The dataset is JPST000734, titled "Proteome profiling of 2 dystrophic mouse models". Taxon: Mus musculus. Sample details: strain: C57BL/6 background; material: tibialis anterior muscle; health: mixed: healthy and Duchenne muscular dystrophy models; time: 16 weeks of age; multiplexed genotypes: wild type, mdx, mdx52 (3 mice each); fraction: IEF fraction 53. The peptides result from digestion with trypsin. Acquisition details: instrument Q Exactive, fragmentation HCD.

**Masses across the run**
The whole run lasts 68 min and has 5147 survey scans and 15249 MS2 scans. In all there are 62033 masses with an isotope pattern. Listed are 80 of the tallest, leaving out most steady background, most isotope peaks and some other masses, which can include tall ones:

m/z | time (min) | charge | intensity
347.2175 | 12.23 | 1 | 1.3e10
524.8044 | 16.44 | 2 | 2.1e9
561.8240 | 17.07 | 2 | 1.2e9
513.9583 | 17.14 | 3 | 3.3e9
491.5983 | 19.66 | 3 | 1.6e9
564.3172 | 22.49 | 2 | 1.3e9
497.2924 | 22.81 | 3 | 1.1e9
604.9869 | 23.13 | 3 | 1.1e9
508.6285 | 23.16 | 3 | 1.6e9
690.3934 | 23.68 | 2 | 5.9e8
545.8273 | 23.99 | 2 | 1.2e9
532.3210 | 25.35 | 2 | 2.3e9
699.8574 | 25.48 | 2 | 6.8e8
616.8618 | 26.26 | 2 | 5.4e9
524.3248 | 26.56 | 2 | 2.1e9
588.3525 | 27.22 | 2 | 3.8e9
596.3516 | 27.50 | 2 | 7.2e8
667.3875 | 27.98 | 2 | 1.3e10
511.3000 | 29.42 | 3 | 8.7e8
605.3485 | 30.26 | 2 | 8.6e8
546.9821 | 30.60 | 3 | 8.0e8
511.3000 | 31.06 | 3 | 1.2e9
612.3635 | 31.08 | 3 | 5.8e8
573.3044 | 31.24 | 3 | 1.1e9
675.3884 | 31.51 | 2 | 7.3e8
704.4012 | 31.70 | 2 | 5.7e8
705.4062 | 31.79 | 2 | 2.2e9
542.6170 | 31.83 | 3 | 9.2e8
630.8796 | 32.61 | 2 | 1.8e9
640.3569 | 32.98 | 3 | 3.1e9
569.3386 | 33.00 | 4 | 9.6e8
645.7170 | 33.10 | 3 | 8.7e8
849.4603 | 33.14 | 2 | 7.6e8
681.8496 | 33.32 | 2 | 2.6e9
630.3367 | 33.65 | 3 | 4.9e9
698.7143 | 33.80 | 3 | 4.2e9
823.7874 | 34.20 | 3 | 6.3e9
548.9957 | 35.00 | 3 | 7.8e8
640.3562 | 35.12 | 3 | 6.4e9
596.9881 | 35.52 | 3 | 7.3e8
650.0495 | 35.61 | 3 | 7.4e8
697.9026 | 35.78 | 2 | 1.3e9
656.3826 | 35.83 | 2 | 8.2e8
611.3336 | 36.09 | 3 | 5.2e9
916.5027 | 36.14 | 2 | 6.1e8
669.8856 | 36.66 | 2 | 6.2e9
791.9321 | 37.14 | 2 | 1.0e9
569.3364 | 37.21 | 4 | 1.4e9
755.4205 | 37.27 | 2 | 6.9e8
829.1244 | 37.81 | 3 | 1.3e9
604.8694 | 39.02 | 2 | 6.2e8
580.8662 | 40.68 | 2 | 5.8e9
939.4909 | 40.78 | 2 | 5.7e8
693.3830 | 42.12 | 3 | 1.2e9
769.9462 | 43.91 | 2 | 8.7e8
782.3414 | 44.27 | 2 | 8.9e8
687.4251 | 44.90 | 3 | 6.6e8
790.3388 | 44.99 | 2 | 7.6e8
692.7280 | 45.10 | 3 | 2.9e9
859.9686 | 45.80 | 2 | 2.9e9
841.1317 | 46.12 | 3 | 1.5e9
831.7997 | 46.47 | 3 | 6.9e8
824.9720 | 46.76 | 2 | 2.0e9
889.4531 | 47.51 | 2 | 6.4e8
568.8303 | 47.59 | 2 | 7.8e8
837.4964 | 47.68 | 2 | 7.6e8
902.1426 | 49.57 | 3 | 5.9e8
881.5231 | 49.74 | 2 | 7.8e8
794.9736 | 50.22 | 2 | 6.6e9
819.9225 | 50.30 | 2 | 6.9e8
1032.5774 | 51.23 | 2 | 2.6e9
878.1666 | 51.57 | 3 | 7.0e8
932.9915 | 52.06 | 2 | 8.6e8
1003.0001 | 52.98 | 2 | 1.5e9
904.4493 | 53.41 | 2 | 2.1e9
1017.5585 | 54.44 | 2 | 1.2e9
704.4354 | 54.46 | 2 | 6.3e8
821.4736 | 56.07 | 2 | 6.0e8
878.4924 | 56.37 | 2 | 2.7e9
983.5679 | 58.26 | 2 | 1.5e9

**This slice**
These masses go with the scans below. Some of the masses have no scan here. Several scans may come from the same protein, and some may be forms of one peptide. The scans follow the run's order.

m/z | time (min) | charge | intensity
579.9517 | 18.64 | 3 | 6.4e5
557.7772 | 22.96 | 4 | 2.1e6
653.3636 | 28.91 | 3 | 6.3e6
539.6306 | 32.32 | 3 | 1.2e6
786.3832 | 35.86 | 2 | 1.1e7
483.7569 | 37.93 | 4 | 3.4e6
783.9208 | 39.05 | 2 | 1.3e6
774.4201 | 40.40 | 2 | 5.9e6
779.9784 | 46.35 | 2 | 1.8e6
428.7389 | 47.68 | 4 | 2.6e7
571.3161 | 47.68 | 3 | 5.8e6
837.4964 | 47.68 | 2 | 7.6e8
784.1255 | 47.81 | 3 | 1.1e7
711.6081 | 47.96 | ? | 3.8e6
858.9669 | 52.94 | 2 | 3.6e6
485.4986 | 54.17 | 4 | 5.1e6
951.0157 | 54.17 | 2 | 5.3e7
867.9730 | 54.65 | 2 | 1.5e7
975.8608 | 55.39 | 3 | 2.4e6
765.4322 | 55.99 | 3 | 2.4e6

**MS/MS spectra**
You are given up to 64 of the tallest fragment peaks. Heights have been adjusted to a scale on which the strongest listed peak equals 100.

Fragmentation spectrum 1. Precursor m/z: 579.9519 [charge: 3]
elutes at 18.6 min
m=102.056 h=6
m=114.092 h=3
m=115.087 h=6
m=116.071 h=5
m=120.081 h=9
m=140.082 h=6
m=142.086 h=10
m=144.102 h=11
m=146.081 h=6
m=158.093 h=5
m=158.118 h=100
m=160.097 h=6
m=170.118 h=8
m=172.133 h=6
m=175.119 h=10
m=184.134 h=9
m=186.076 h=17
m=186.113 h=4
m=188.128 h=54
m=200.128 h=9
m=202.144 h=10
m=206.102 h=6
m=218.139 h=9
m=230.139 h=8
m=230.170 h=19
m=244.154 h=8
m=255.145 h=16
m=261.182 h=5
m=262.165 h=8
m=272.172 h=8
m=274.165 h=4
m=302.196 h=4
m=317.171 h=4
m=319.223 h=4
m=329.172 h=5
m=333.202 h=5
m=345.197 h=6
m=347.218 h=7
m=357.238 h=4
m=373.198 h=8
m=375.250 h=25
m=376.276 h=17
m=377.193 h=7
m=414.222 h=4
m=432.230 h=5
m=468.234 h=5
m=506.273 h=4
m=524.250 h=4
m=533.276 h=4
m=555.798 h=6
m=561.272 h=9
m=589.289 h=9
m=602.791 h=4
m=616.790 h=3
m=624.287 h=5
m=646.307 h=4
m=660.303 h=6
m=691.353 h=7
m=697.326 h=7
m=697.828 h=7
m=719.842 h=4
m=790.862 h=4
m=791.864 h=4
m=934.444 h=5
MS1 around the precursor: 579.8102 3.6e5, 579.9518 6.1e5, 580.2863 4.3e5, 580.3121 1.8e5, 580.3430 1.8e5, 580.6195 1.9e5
Shortlist:
* [+229.1629]-DSESRNENASFPR: 99%
Matched peaks: y1 = 175.12, y2 = 272.17, y4 = 506.27, y6 = 691.35, y8 = 934.44, y10²⁺ = 589.29, y12²⁺ = 697.33, b1 = 345.20, b2 = 432.23, b3 = 561.27, b7²⁺ = 524.25, b9²⁺ = 616.79, b10²⁺ = 660.30, y1-NH3 = 158.09, y2-NH3 = 255.15, b2-H2O = 414.22, a3 = 533.28, imm(E) = 102.06, imm(F) = 120.08, whole tag = 230.17, y12²⁺ 13C = 697.83

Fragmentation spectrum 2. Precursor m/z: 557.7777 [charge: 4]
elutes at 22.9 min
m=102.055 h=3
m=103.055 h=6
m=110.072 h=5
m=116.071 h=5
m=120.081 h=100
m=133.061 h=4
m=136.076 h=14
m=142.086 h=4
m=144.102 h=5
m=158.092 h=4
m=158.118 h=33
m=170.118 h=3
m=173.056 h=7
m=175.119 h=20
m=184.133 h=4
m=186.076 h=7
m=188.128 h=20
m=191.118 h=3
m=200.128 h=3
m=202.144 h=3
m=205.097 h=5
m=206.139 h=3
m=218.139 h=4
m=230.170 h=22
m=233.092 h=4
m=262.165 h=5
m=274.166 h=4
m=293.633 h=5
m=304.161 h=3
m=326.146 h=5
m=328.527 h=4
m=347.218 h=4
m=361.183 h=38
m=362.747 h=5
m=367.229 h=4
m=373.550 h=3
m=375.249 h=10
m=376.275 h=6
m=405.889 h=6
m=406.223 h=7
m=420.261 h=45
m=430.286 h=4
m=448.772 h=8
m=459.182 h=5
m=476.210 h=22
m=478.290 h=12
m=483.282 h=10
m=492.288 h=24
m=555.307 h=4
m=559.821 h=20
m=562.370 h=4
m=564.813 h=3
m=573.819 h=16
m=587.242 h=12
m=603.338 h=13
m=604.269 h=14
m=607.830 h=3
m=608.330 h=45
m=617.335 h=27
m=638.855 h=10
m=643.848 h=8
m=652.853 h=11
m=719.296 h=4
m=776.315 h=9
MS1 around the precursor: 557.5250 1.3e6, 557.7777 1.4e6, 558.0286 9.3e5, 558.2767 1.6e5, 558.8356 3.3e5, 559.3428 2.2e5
Shortlist:
* [+229.1629]-HK[+229.1629]DGSYSAFGDQN[+0.9840]GER as its M+1 isotope: 90%
Matched peaks: y1 = 175.12, y2 = 304.16, y3 = 361.18, y4 = 476.21, y5 = 604.27, y6 = 719.30, y7 = 776.32, b1 = 367.23, b2²⁺ = 362.75, b3²⁺ = 420.26, b4²⁺ = 448.77, b5²⁺ = 492.29, b5³⁺ = 328.53, b6²⁺ = 573.82, b7²⁺ = 617.34, b8²⁺ = 652.85, y1-NH3 = 158.09, y4-NH3 = 459.18, y5-NH3 = 587.24, y5-H2O²⁺ = 293.63, b5-H2O²⁺ = 483.28, b6-H2O²⁺ = 564.81, b7-H2O²⁺ = 608.33, b8-H2O²⁺ = 643.85, DG internal = 173.06, FG internal = 205.10, imm(E) = 102.06, imm(H) = 110.07, imm(F) = 120.08, imm(Y) = 136.08, whole tag = 230.17

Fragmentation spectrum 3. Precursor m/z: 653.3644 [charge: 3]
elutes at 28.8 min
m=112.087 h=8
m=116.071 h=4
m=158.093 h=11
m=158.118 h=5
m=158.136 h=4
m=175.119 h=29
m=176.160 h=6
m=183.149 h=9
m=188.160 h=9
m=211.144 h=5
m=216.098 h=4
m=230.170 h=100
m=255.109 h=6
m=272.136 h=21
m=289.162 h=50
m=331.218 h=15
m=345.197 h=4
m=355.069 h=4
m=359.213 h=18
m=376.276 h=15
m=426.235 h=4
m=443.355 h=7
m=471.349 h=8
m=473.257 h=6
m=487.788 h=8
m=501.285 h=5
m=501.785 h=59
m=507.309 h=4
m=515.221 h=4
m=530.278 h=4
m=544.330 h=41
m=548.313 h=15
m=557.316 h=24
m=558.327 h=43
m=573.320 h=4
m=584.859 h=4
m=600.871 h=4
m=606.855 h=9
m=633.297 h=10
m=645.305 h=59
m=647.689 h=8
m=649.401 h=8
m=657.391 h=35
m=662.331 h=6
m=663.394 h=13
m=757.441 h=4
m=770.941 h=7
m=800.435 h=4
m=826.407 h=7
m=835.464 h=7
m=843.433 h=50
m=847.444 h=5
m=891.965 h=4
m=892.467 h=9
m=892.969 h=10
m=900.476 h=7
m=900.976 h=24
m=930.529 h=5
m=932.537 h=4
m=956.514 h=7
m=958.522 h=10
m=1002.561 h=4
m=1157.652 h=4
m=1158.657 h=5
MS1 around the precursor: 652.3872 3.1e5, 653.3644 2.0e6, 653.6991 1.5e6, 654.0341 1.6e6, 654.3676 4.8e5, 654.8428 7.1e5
Shortlist:
* [+229.1629]-ENGDK[+229.1629]IPITNENR: 99%
Matched peaks: y1 = 175.12, y2 = 289.16, y5 = 633.30, y7 = 843.43, y8 = 956.51, y9²⁺ = 657.39, y12²⁺ = 800.44, b1 = 359.21, b2 = 473.26, b3 = 530.28, b4 = 645.31, b5 = 1002.56, b5²⁺ = 501.79, b6²⁺ = 558.33, b7²⁺ = 606.86, b8²⁺ = 663.39, b10²⁺ = 770.94, b11²⁺ = 835.46, y1-NH3 = 158.09, y2-NH3 = 272.14, y4-NH3 = 515.22, y7-NH3 = 826.41, a1 = 331.22, p-NH3³⁺ = 647.69, IP-CO internal = 183.15, IP internal = 211.14, TN internal = 216.10, PITN internal = 426.24, K[+229.1629]I-CO internal = 443.36, K[+229.1629]I internal = 471.35, imm(R-NH3) = 112.09, whole tag = 230.17

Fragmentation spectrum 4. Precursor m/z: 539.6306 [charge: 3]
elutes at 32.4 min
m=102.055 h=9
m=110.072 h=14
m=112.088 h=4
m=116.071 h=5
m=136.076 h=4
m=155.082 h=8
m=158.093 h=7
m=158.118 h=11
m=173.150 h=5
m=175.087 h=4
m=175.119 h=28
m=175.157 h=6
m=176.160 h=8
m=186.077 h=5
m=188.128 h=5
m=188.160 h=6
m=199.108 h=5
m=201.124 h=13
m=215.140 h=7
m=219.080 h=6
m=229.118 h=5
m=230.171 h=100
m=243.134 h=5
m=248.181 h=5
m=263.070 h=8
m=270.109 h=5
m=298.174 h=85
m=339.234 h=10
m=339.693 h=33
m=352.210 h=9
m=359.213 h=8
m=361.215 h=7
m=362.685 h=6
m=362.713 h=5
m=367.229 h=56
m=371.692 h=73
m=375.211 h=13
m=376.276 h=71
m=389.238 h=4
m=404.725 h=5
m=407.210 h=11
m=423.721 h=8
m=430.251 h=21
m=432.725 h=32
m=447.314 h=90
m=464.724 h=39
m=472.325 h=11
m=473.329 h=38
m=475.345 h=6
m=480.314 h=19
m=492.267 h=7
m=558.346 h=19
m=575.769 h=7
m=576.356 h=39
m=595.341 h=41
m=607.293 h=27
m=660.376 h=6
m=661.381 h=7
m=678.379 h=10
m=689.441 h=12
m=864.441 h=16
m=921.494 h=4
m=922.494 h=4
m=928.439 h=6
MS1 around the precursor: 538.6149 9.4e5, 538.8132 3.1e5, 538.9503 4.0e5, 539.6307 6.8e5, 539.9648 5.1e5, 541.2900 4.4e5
Shortlist:
* [+229.1629]-HLDM[+15.9949]ADLEAK[+229.1629]: 99%
Matched peaks: y1 = 376.28, y2 = 447.31, y3 = 576.36, y4 = 689.44, b1 = 367.23, b2 = 480.31, b3 = 595.34, b3²⁺ = 298.17, b4²⁺ = 371.69, b5²⁺ = 407.21, b6 = 928.44, b6²⁺ = 464.72, y3-H2O = 558.35, b4-CH4SO = 678.38, b4-H2O²⁺ = 362.69, b6-CH4SO = 864.44, a1 = 339.23, LD-CO internal = 201.12, LE-CO internal = 215.14, M[+15.9949]A internal = 219.08, LD internal = 229.12, LE internal = 243.13, DM[+15.9949] internal = 263.07, imm(E) = 102.06, imm(H) = 110.07, whole tag = 230.17

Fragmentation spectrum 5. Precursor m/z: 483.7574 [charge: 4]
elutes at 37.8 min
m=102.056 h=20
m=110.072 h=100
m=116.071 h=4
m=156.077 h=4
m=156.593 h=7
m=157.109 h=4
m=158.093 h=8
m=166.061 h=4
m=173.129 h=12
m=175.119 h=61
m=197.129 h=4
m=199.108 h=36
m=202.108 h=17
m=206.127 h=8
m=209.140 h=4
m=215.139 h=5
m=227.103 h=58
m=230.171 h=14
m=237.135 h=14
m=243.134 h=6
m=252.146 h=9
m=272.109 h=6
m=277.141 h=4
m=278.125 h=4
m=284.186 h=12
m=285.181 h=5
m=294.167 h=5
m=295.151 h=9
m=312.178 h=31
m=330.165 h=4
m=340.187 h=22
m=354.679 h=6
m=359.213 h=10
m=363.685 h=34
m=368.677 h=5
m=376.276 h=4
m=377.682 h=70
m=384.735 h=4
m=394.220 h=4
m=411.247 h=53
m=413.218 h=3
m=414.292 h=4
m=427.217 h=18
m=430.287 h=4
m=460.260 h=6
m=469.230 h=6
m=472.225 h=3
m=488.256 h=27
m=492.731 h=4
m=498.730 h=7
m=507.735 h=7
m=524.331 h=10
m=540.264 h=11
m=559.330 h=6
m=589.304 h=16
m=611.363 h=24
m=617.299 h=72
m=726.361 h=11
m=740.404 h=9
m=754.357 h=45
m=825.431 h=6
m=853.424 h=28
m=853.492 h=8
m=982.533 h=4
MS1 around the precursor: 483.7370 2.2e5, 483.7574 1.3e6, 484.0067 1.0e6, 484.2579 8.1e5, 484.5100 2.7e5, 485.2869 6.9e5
Shortlist:
* [+229.1629]-EEEHVPELESIVHR: 99%
Matched peaks: y1 = 175.12, y2 = 312.18, y2²⁺ = 156.59, y3 = 411.25, y3²⁺ = 206.13, y4 = 524.33, y5 = 611.36, y6 = 740.40, y7 = 853.49, y8 = 982.53, b1 = 359.21, b2 = 488.26, b3 = 617.30, b4 = 754.36, b4²⁺ = 377.68, b5 = 853.42, b5²⁺ = 427.22, b7²⁺ = 540.26, y1-H2O = 157.11, y1-NH3 = 158.09, y2-H2O = 294.17, y2-NH3 = 295.15, y3-NH3 = 394.22, b4-H2O²⁺ = 368.68, a2 = 460.26, a3 = 589.30, a4 = 726.36, a5 = 825.43, VP internal = 197.13, PE-CO internal = 199.11, HV-CO internal = 209.14, EL-CO internal = 215.14, PE internal = 227.10, HV internal = 237.14, EL internal = 243.13, LES internal = 330.17, PEL internal = 340.19, PELE internal = 469.23, imm(E) = 102.06, imm(H) = 110.07, whole tag = 230.17

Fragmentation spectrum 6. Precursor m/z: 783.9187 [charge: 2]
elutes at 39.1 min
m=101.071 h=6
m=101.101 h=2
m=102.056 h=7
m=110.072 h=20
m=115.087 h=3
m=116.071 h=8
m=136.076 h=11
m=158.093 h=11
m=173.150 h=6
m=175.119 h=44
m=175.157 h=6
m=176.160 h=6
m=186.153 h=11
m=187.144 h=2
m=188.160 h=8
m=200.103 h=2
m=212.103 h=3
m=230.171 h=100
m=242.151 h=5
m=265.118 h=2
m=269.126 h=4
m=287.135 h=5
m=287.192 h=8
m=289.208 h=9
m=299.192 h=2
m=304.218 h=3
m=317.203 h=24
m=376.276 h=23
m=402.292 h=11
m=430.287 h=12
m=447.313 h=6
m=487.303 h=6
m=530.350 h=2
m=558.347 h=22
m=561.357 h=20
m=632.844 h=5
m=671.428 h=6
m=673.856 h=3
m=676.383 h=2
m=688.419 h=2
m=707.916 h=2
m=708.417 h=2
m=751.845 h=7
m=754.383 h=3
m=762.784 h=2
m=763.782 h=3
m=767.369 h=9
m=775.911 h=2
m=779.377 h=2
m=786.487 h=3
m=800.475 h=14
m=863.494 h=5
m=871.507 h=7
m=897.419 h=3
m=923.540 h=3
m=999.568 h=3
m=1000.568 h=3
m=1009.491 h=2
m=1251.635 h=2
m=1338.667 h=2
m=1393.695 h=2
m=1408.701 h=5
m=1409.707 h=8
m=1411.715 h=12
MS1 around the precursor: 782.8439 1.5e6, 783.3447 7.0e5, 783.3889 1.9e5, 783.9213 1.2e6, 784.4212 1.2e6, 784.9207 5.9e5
Shortlist:
* [+229.1629]-SLQLEAQTYER: 99%
Matched peaks: y1 = 175.12, y6 = 767.37, y8 = 1009.49, b1 = 317.20, b2 = 430.29, b3 = 558.35, b4 = 671.43, b5 = 800.48, b6 = 871.51, b7 = 999.57, y1-NH3 = 158.09, y2-NH3 = 287.14, a1 = 289.21, a2 = 402.29, a3 = 530.35, imm(Q) = 101.07, imm(E) = 102.06, imm(Y) = 136.08, whole tag = 230.17, b7 13C = 1000.57

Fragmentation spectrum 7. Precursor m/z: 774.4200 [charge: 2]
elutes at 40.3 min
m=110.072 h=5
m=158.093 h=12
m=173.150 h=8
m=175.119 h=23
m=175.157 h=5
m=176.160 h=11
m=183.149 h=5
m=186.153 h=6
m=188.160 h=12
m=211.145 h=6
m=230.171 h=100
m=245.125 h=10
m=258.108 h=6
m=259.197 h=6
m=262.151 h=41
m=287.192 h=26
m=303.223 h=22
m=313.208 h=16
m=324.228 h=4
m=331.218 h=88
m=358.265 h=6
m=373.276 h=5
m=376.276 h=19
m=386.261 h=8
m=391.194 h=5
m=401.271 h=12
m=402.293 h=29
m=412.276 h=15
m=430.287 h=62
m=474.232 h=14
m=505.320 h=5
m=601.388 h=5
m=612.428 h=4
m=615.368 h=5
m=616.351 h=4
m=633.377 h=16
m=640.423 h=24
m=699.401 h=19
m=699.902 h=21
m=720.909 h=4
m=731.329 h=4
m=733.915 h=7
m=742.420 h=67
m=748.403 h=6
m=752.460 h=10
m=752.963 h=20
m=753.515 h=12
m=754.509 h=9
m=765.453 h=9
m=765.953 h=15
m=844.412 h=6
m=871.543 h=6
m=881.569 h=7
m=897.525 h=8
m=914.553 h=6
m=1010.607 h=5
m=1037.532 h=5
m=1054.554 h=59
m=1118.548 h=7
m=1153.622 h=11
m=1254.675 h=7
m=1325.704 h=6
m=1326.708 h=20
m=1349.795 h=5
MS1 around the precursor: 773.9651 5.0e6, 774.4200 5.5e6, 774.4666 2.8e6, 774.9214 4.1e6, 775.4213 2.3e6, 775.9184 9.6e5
Shortlist:
* [+229.1629]-TVPLIQEM[+15.9949]ESR: 99%
Matched peaks: y1 = 175.12, y2 = 262.15, y3 = 391.19, y9 = 1118.55, b1 = 331.22, b2 = 430.29, b4 = 640.42, b5 = 753.52, b6 = 881.57, b7 = 1010.61, y1-NH3 = 158.09, y2-NH3 = 245.13, y4-CH4SO = 474.23, y6-CH4SO = 731.33, y7-CH4SO = 844.41, y9-CH4SO = 1054.55, y10-CH4SO = 1153.62, b2-H2O = 412.28, a1 = 303.22, a2 = 402.29, a4 = 612.43, p-CH4SO²⁺ = 742.42, PLI internal = 324.23, whole tag = 230.17

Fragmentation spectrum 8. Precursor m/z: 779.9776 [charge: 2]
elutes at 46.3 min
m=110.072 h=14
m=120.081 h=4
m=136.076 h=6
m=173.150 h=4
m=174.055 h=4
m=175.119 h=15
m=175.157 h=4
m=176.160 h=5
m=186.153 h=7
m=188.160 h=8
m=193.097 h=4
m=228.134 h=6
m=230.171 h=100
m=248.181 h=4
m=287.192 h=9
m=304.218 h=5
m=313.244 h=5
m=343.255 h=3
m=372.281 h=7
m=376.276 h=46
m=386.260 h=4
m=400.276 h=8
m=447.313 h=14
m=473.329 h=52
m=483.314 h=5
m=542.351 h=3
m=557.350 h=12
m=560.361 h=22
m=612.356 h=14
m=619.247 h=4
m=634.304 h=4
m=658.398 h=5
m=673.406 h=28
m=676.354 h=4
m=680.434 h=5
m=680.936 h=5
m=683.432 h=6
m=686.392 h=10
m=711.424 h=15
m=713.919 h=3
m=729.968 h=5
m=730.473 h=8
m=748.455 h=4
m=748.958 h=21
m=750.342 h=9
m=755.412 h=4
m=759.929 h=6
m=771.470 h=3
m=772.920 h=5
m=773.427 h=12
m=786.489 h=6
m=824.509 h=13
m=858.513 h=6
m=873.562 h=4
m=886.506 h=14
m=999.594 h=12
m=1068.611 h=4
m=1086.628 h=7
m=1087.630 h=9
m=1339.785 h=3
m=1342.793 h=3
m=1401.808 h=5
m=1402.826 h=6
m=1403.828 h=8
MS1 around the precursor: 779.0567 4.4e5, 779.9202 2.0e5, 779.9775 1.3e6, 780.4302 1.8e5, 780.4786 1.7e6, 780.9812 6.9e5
Shortlist:
* [+229.1629]-VK[+100.0160]ESLISPK[+229.1629]: 90%
Matched peaks: y1 = 376.28, y2 = 473.33, y3 = 560.36, y6 = 873.56, b2 = 557.35, b3 = 686.39, b4 = 773.43, b5 = 886.51, b6 = 999.59, b7 = 1086.63, y3-H2O = 542.35, b4-H2O = 755.41, b7-H2O = 1068.61, a3 = 658.40, a5 = 858.51, p-NH3²⁺ = 771.47, whole tag = 230.17

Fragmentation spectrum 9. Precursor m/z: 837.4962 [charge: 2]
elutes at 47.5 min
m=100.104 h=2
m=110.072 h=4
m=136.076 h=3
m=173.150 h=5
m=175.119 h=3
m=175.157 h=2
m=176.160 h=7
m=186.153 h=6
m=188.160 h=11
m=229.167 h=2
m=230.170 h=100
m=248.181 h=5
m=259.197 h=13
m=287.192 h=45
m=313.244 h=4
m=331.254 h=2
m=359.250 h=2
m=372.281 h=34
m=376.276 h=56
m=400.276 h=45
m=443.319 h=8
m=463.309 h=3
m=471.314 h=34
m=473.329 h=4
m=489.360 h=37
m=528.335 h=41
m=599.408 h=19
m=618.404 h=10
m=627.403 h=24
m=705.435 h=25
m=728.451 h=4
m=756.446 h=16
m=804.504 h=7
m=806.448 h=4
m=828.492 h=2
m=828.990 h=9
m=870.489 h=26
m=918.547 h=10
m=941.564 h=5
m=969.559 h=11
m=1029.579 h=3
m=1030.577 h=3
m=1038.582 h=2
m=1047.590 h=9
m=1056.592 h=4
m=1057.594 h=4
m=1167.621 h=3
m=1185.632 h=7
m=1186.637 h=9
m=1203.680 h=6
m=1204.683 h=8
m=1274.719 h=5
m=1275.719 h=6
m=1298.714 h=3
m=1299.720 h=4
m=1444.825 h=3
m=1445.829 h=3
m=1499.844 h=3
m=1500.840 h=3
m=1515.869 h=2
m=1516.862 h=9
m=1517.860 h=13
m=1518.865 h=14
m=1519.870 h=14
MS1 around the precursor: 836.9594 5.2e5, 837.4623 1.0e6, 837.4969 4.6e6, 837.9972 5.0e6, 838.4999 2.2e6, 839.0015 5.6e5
Shortlist:
* [+229.1629]-GLAGVENVSELK[+229.1629]: 99%
Matched peaks: y1 = 376.28, y2 = 489.36, y3 = 618.40, y4 = 705.44, y5 = 804.50, y6 = 918.55, y7 = 1047.59, y9 = 1203.68, y10 = 1274.72, b1 = 287.19, b2 = 400.28, b3 = 471.31, b4 = 528.34, b5 = 627.40, b6 = 756.45, b7 = 870.49, b8 = 969.56, b9 = 1056.59, b10 = 1185.63, b11 = 1298.71, y1-NH3 = 359.25, y7-H2O = 1029.58, b9-H2O = 1038.58, b10-H2O = 1167.62, a1 = 259.20, a2 = 372.28, a3 = 443.32, a5 = 599.41, a6 = 728.45, a8 = 941.56, p-H2O²⁺ = 828.49, p-NH3²⁺ = 828.99, whole tag = 230.17, y7-H2O 13C = 1030.58, b9 13C = 1057.59, b10 13C = 1186.64, y9 13C = 1204.68, y10 13C = 1275.72, b11 13C = 1299.72

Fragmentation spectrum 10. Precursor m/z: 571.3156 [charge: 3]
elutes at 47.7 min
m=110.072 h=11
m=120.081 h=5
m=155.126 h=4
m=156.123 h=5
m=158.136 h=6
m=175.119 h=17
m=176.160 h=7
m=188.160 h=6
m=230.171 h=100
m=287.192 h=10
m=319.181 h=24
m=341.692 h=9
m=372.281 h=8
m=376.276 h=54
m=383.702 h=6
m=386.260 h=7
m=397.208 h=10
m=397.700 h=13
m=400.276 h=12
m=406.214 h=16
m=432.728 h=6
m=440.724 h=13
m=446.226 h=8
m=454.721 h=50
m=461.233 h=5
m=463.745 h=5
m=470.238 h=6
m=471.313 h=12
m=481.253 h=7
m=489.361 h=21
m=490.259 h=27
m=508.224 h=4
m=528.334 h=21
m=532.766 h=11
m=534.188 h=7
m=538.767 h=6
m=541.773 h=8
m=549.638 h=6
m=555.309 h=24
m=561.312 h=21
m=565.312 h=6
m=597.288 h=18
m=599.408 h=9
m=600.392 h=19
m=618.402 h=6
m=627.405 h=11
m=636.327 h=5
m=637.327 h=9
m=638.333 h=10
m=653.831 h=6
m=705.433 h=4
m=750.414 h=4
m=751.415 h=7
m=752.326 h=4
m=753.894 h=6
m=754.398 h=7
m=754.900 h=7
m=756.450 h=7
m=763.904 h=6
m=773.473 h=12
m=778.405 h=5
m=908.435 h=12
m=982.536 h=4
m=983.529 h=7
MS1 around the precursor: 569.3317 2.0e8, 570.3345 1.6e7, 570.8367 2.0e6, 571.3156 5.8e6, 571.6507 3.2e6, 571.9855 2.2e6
Relative to scan 9, this peptide measures about 37.95 Da heavier. Recurring here: that scan's b2, b3, b4, b5, y1, y2, y3 and y4. Shifted by that mass: scan 9's b7 to 908.44.
Shortlist:
* [+229.1629]-GLAGVENVSELK[+229.1629] + a calcium ion in place of two protons (+37.947 Da) (site open): 90%
Matched peaks: y1 = 376.28, y2 = 489.36, y3 = 618.40, y4 = 705.43, b1 = 287.19, b2 = 400.28, b3 = 471.31, b4 = 528.33, b5 = 627.41, b7 = 908.44, y3-H2O = 600.39, a2 = 372.28, a5 = 599.41, p-H2O³⁺ = 565.31, whole tag = 230.17

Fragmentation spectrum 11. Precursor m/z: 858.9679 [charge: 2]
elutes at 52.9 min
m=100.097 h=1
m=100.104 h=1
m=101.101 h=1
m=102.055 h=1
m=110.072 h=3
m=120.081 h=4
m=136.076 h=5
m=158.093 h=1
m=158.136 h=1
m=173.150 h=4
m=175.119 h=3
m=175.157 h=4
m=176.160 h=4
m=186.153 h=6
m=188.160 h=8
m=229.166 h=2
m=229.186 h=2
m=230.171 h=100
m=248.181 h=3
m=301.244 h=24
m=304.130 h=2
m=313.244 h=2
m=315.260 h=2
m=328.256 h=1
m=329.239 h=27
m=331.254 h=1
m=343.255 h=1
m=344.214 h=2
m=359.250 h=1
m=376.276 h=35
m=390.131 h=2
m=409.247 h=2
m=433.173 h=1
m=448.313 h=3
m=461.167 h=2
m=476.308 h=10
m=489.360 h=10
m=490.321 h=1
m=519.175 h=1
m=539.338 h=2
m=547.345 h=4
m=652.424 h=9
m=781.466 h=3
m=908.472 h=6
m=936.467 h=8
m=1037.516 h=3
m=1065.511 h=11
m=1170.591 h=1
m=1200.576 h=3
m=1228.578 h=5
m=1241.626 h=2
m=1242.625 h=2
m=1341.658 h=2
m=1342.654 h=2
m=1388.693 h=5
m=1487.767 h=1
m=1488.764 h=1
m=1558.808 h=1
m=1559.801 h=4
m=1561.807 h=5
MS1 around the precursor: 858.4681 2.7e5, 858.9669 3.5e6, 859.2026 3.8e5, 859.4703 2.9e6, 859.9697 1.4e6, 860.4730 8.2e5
Shortlist:
* [+229.1629]-VFAD[-18.0106]YEEYIK[+229.1629]: 80%
* [+229.1629]-VFADYE[-18.0106]EYIK[+229.1629]: 10%
Matched peaks (best match): y1 = 376.28, y2 = 489.36, y3 = 652.42, y4 = 781.47, y7 = 1170.59, y8 = 1241.63, y9 = 1388.69, b1 = 329.24, b2 = 476.31, b3 = 547.35, b6 = 936.47, b7 = 1065.51, b8 = 1228.58, b9 = 1341.66, y1-NH3 = 359.25, a1 = 301.24, a2 = 448.31, a6 = 908.47, a7 = 1037.52, a8 = 1200.58, D[-18.0106]YE internal = 390.13, AD[-18.0106]YE internal = 461.17, D[-18.0106]YEE internal = 519.18, imm(E) = 102.06, imm(F) = 120.08, imm(Y) = 136.08, whole tag = 230.17, y8 13C = 1242.63, b9 13C = 1342.65

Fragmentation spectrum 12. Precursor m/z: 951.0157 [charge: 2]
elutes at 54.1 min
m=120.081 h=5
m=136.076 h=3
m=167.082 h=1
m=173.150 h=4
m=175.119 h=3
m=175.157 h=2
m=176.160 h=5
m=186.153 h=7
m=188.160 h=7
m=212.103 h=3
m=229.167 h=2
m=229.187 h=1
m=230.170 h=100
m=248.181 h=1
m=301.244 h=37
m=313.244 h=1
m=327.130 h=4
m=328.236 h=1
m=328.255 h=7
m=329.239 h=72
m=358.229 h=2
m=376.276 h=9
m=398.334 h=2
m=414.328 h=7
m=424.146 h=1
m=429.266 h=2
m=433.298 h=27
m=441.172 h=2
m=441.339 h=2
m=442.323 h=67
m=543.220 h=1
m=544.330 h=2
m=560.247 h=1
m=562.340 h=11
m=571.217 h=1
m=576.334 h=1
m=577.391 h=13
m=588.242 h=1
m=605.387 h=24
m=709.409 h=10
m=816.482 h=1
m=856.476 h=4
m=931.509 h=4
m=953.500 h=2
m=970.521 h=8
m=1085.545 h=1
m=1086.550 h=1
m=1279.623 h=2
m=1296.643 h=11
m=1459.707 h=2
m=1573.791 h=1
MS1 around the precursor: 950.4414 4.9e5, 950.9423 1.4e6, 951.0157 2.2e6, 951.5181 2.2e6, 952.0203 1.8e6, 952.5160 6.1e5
Shortlist:
* [+229.1629]-VLYPNDNFFEGK[+229.1629]: 99%
Matched peaks: y1 = 376.28, y2 = 433.30, y3 = 562.34, y4 = 709.41, y5 = 856.48, y6 = 970.52, y7 = 1085.55, y9 = 1296.64, y10 = 1459.71, b1 = 329.24, b2 = 442.32, b3 = 605.39, b5 = 816.48, b6 = 931.51, y3-H2O = 544.33, y6-NH3 = 953.50, y9-NH3 = 1279.62, a1 = 301.24, a2 = 414.33, a3 = 577.39, PN internal = 212.10, PND internal = 327.13, PNDN internal = 441.17, PNDNF internal = 588.24, imm(F) = 120.08, imm(Y) = 136.08, whole tag = 230.17, y7 13C = 1086.55

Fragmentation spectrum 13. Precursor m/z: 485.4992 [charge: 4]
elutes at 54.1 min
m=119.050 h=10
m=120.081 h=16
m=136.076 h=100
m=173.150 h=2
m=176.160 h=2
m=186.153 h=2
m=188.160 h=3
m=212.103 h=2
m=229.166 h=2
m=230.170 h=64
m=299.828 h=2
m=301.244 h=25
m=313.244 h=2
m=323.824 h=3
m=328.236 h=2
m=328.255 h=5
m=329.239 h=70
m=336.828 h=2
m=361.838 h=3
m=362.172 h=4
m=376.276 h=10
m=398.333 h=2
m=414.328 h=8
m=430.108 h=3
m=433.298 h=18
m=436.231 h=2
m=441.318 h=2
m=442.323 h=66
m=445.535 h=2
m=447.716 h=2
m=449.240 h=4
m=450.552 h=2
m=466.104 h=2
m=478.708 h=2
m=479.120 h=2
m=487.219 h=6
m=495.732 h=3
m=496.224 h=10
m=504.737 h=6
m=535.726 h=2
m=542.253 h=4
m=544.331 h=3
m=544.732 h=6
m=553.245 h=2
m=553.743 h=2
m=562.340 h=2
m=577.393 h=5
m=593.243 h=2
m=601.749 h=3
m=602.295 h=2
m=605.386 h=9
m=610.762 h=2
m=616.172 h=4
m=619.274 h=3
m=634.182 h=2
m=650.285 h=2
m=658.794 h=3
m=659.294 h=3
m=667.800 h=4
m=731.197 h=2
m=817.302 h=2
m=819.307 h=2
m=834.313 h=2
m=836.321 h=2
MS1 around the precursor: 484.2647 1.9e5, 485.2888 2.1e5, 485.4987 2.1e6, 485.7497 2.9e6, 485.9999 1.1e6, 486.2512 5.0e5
Against scan 12, the neutral mass is about 37.95 Da heavier. The peaks in common include that scan's b1, b2, b3, y1 and y2.
Shortlist:
* [+229.1629]-VLYPNDNFFEGK[+229.1629] with a calcium ion in place of two protons (+37.947 Da) (unlocalised): 90%
Matched peaks: y1 = 376.28, y2 = 433.30, y5²⁺ = 447.72, y6²⁺ = 504.74, y8²⁺ = 619.27, y9²⁺ = 667.80, b1 = 329.24, b2 = 442.32, b3 = 605.39, y6-H2O²⁺ = 495.73, y6-NH3²⁺ = 496.22, y7-H2O²⁺ = 553.25, y8-NH3²⁺ = 610.76, y9-H2O²⁺ = 658.79, a1 = 301.24, a2 = 414.33, a3 = 577.39, PN internal = 212.10, imm(F) = 120.08, imm(Y) = 136.08, whole tag = 230.17, y7-H2O²⁺ 13C = 553.74, y9-H2O²⁺ 13C = 659.29

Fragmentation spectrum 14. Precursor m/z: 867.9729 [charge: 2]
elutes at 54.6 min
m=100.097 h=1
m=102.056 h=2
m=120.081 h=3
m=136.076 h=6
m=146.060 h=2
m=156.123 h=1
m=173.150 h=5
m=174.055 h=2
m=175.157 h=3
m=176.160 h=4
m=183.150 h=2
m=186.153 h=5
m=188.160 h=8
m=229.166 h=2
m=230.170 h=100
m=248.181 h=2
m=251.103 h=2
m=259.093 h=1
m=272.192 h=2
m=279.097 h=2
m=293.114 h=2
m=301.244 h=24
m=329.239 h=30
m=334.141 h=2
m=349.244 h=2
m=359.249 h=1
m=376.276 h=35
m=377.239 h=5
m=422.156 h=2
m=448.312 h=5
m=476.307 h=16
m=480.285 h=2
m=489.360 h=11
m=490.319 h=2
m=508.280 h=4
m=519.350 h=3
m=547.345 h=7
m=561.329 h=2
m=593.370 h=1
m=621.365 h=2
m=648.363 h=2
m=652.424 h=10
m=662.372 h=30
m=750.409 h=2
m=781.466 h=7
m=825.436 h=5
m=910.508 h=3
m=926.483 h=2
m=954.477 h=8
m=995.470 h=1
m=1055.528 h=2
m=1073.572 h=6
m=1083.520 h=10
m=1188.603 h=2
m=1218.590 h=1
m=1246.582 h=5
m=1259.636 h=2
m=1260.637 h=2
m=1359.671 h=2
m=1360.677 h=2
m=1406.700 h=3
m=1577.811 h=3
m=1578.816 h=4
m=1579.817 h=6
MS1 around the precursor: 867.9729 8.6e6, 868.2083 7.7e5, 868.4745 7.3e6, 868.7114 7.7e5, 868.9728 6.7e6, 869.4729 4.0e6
Shortlist:
* [+229.1629]-VFADYEEYIK[+229.1629]: 99%
Matched peaks: y1 = 376.28, y2 = 489.36, y3 = 652.42, y4 = 781.47, y5 = 910.51, y6 = 1073.57, y7 = 1188.60, y8 = 1259.64, y9 = 1406.70, b1 = 329.24, b2 = 476.31, b3 = 547.35, b4 = 662.37, b5 = 825.44, b6 = 954.48, b7 = 1083.52, b8 = 1246.58, b9 = 1359.67, y1-NH3 = 359.25, a1 = 301.24, a2 = 448.31, a3 = 519.35, a6 = 926.48, a7 = 1055.53, a8 = 1218.59, DY-CO internal = 251.10, EE internal = 259.09, DY internal = 279.10, YE internal = 293.11, FAD internal = 334.14, YEE internal = 422.16, imm(E) = 102.06, imm(F) = 120.08, imm(Y) = 136.08, whole tag = 230.17, y8 13C = 1260.64, b9 13C = 1360.68

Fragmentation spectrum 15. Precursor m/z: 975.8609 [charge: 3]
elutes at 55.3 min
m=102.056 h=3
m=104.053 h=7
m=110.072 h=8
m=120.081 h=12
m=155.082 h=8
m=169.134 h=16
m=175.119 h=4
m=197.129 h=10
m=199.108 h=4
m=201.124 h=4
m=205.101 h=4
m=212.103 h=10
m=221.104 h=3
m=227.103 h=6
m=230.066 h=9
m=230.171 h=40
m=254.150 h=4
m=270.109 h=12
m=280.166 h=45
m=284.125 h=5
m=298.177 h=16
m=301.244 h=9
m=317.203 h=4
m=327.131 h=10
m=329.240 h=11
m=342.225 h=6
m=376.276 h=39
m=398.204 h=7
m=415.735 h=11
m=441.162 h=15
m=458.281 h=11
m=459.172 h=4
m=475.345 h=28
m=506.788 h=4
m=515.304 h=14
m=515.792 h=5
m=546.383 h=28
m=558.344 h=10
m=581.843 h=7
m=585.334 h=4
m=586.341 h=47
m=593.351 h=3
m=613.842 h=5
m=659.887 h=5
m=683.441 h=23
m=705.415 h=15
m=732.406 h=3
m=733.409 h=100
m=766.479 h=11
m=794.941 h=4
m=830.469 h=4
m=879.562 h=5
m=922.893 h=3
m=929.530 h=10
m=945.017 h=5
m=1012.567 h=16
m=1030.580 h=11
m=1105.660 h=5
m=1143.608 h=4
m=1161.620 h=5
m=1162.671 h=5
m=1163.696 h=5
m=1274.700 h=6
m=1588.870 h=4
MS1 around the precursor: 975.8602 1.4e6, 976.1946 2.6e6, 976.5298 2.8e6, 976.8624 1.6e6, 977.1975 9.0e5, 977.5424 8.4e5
Shortlist:
* [+229.1629]-VEGAFPVTMLPGDGVGPELM[+15.9949]HAVK[+229.1629]: 99%
Matched peaks: y1 = 376.28, y2 = 475.35, y3 = 546.38, y4 = 683.44, y4²⁺ = 342.23, y8²⁺ = 585.33, y9²⁺ = 613.84, b1 = 329.24, b2 = 458.28, b3 = 515.30, b4 = 586.34, b5 = 733.41, b6 = 830.47, b7 = 929.53, b8 = 1030.58, b9 = 1161.62, b10 = 1274.70, y5-CH4SO = 766.48, y6-CH4SO = 879.56, y8-CH4SO = 1105.66, y9-CH4SO²⁺ = 581.84, b8-H2O = 1012.57, b9-H2O = 1143.61, a1 = 301.24, a4 = 558.34, a5 = 705.42, PG internal = 155.08, PV-CO internal = 169.13, PV internal = 197.13, PE-CO internal = 199.11, VT internal = 201.12, PE internal = 227.10, VGP internal = 254.15, PGD internal = 270.11, PVT-H2O internal = 280.17, GPE internal = 284.13, PVT internal = 298.18, PGDG internal = 327.13, imm(E) = 102.06, imm(M) = 104.05, imm(H) = 110.07, imm(F) = 120.08, whole tag = 230.17

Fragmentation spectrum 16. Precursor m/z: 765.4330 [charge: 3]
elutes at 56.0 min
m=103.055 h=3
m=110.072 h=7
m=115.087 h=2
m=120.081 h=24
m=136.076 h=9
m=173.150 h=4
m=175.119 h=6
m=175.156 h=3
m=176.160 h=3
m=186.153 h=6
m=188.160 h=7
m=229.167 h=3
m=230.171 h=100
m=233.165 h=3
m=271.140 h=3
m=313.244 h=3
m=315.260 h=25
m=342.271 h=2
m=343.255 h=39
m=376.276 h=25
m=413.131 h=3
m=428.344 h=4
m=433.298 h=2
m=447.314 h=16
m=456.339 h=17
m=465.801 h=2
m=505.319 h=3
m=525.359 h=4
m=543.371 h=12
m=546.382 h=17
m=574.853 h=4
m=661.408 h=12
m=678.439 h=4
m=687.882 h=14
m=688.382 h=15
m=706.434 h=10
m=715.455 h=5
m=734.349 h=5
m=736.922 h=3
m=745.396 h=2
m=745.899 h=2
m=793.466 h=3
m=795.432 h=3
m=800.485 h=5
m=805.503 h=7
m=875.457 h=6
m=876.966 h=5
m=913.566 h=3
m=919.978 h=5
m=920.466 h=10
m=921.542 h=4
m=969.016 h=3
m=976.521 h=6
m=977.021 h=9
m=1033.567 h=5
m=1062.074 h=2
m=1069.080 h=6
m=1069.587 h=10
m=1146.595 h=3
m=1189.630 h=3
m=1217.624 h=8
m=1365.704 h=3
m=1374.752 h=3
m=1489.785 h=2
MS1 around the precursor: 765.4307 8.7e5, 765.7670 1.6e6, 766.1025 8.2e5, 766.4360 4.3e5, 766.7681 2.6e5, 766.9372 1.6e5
Shortlist:
* [+229.1629]-LLSYVDD[-18.0106]EAFIRDVAK[+229.1629]: 75%
* [+229.1629]-LLSYVDDE[-18.0106]AFIRDVAK[+229.1629]: 10%
Matched peaks (best match): y1 = 376.28, y2 = 447.31, y3 = 546.38, y4 = 661.41, y6²⁺ = 465.80, y8²⁺ = 574.85, y10 = 1374.75, y10²⁺ = 687.88, y11 = 1489.79, y11²⁺ = 745.40, y14²⁺ = 919.98, y15²⁺ = 976.52, b1 = 343.26, b2 = 456.34, b3 = 543.37, b4 = 706.43, b5 = 805.50, b8 = 1146.60, b9 = 1217.62, y5-NH3 = 800.49, y6-NH3 = 913.57, b3-H2O = 525.36, a1 = 315.26, a2 = 428.34, a4 = 678.44, a9 = 1189.63, DD[-18.0106]EA internal = 413.13, imm(F) = 120.08, imm(Y) = 136.08, whole tag = 230.17, y10²⁺ 13C = 688.38, y11²⁺ 13C = 745.90, y15²⁺ 13C = 977.02

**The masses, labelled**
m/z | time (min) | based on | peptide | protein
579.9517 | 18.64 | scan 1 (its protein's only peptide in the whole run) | [+229.1629]-DSESRNENASFPR | Rtn4 (rests on one peptide)
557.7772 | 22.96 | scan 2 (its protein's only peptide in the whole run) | [+229.1629]-HK[+229.1629]DGSYSAFGDQN[+0.9840]GER as its M+1 isotope | Mug1 (or a close relative) (rests on one peptide)
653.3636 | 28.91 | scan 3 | [+229.1629]-ENGDK[+229.1629]IPITNENR | Ube3a
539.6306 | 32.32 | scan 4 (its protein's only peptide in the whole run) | [+229.1629]-HLDM[+15.9949]ADLEAK[+229.1629] | Gcat (rests on one peptide)
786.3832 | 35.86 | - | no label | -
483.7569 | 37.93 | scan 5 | [+229.1629]-EEEHVPELESIVHR | Cmya5
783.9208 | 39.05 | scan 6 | [+229.1629]-SLQLEAQTYER | Arih2
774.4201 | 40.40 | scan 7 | [+229.1629]-TVPLIQEM[+15.9949]ESR | Nipsnap2
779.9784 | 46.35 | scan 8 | [+229.1629]-VK[+100.0160]ESLISPK[+229.1629] | Cmya5
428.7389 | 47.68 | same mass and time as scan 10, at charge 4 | [+229.1629]-GLAGVENVSELK[+229.1629], carrying a calcium ion in place of two protons (+37.947 Da) at an undetermined site | Pygm
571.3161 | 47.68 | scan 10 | [+229.1629]-GLAGVENVSELK[+229.1629] and a calcium ion in place of two protons (+37.947 Da), position not fixed by the fragments | Pygm
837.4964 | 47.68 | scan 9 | [+229.1629]-GLAGVENVSELK[+229.1629] | Pygm
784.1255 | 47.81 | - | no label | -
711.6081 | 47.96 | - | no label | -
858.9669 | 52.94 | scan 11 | [+229.1629]-VFAD[-18.0106]YEEYIK[+229.1629] (site uncertain) | Pygm
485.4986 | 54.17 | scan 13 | [+229.1629]-VLYPNDNFFEGK[+229.1629] plus a calcium ion in place of two protons (+37.947 Da), site not determined | Pygm (or a close relative)
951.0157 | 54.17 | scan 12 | [+229.1629]-VLYPNDNFFEGK[+229.1629] | Pygm (or a close relative)
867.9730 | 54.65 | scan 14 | [+229.1629]-VFADYEEYIK[+229.1629] | Pygm
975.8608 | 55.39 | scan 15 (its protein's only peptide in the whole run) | [+229.1629]-VEGAFPVTMLPGDGVGPELM[+15.9949]HAVK[+229.1629] | Idh3b (rests on one peptide)
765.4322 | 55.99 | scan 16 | [+229.1629]-LLSYVDD[-18.0106]EAFIRDVAK[+229.1629] (site uncertain) | Pygm

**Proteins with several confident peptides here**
- Scans 5 and 8: 2 peptides of Cardiomyopathy-associated protein 5 (Cmya5, E9QLJ0). These scans cover residues 571-584 and 1758-1766 of its 3676 residues.
- Scans 9, 10, 11, 12, 13, 14 and 16: 4 peptides of Glycogen phosphorylase, muscle form (Pygm, Q9WUB3). These scans cover residues 18-29, 279-290, 522-537 and 774-783 of its 842 residues. 1 of the peptides could also come from a close relative.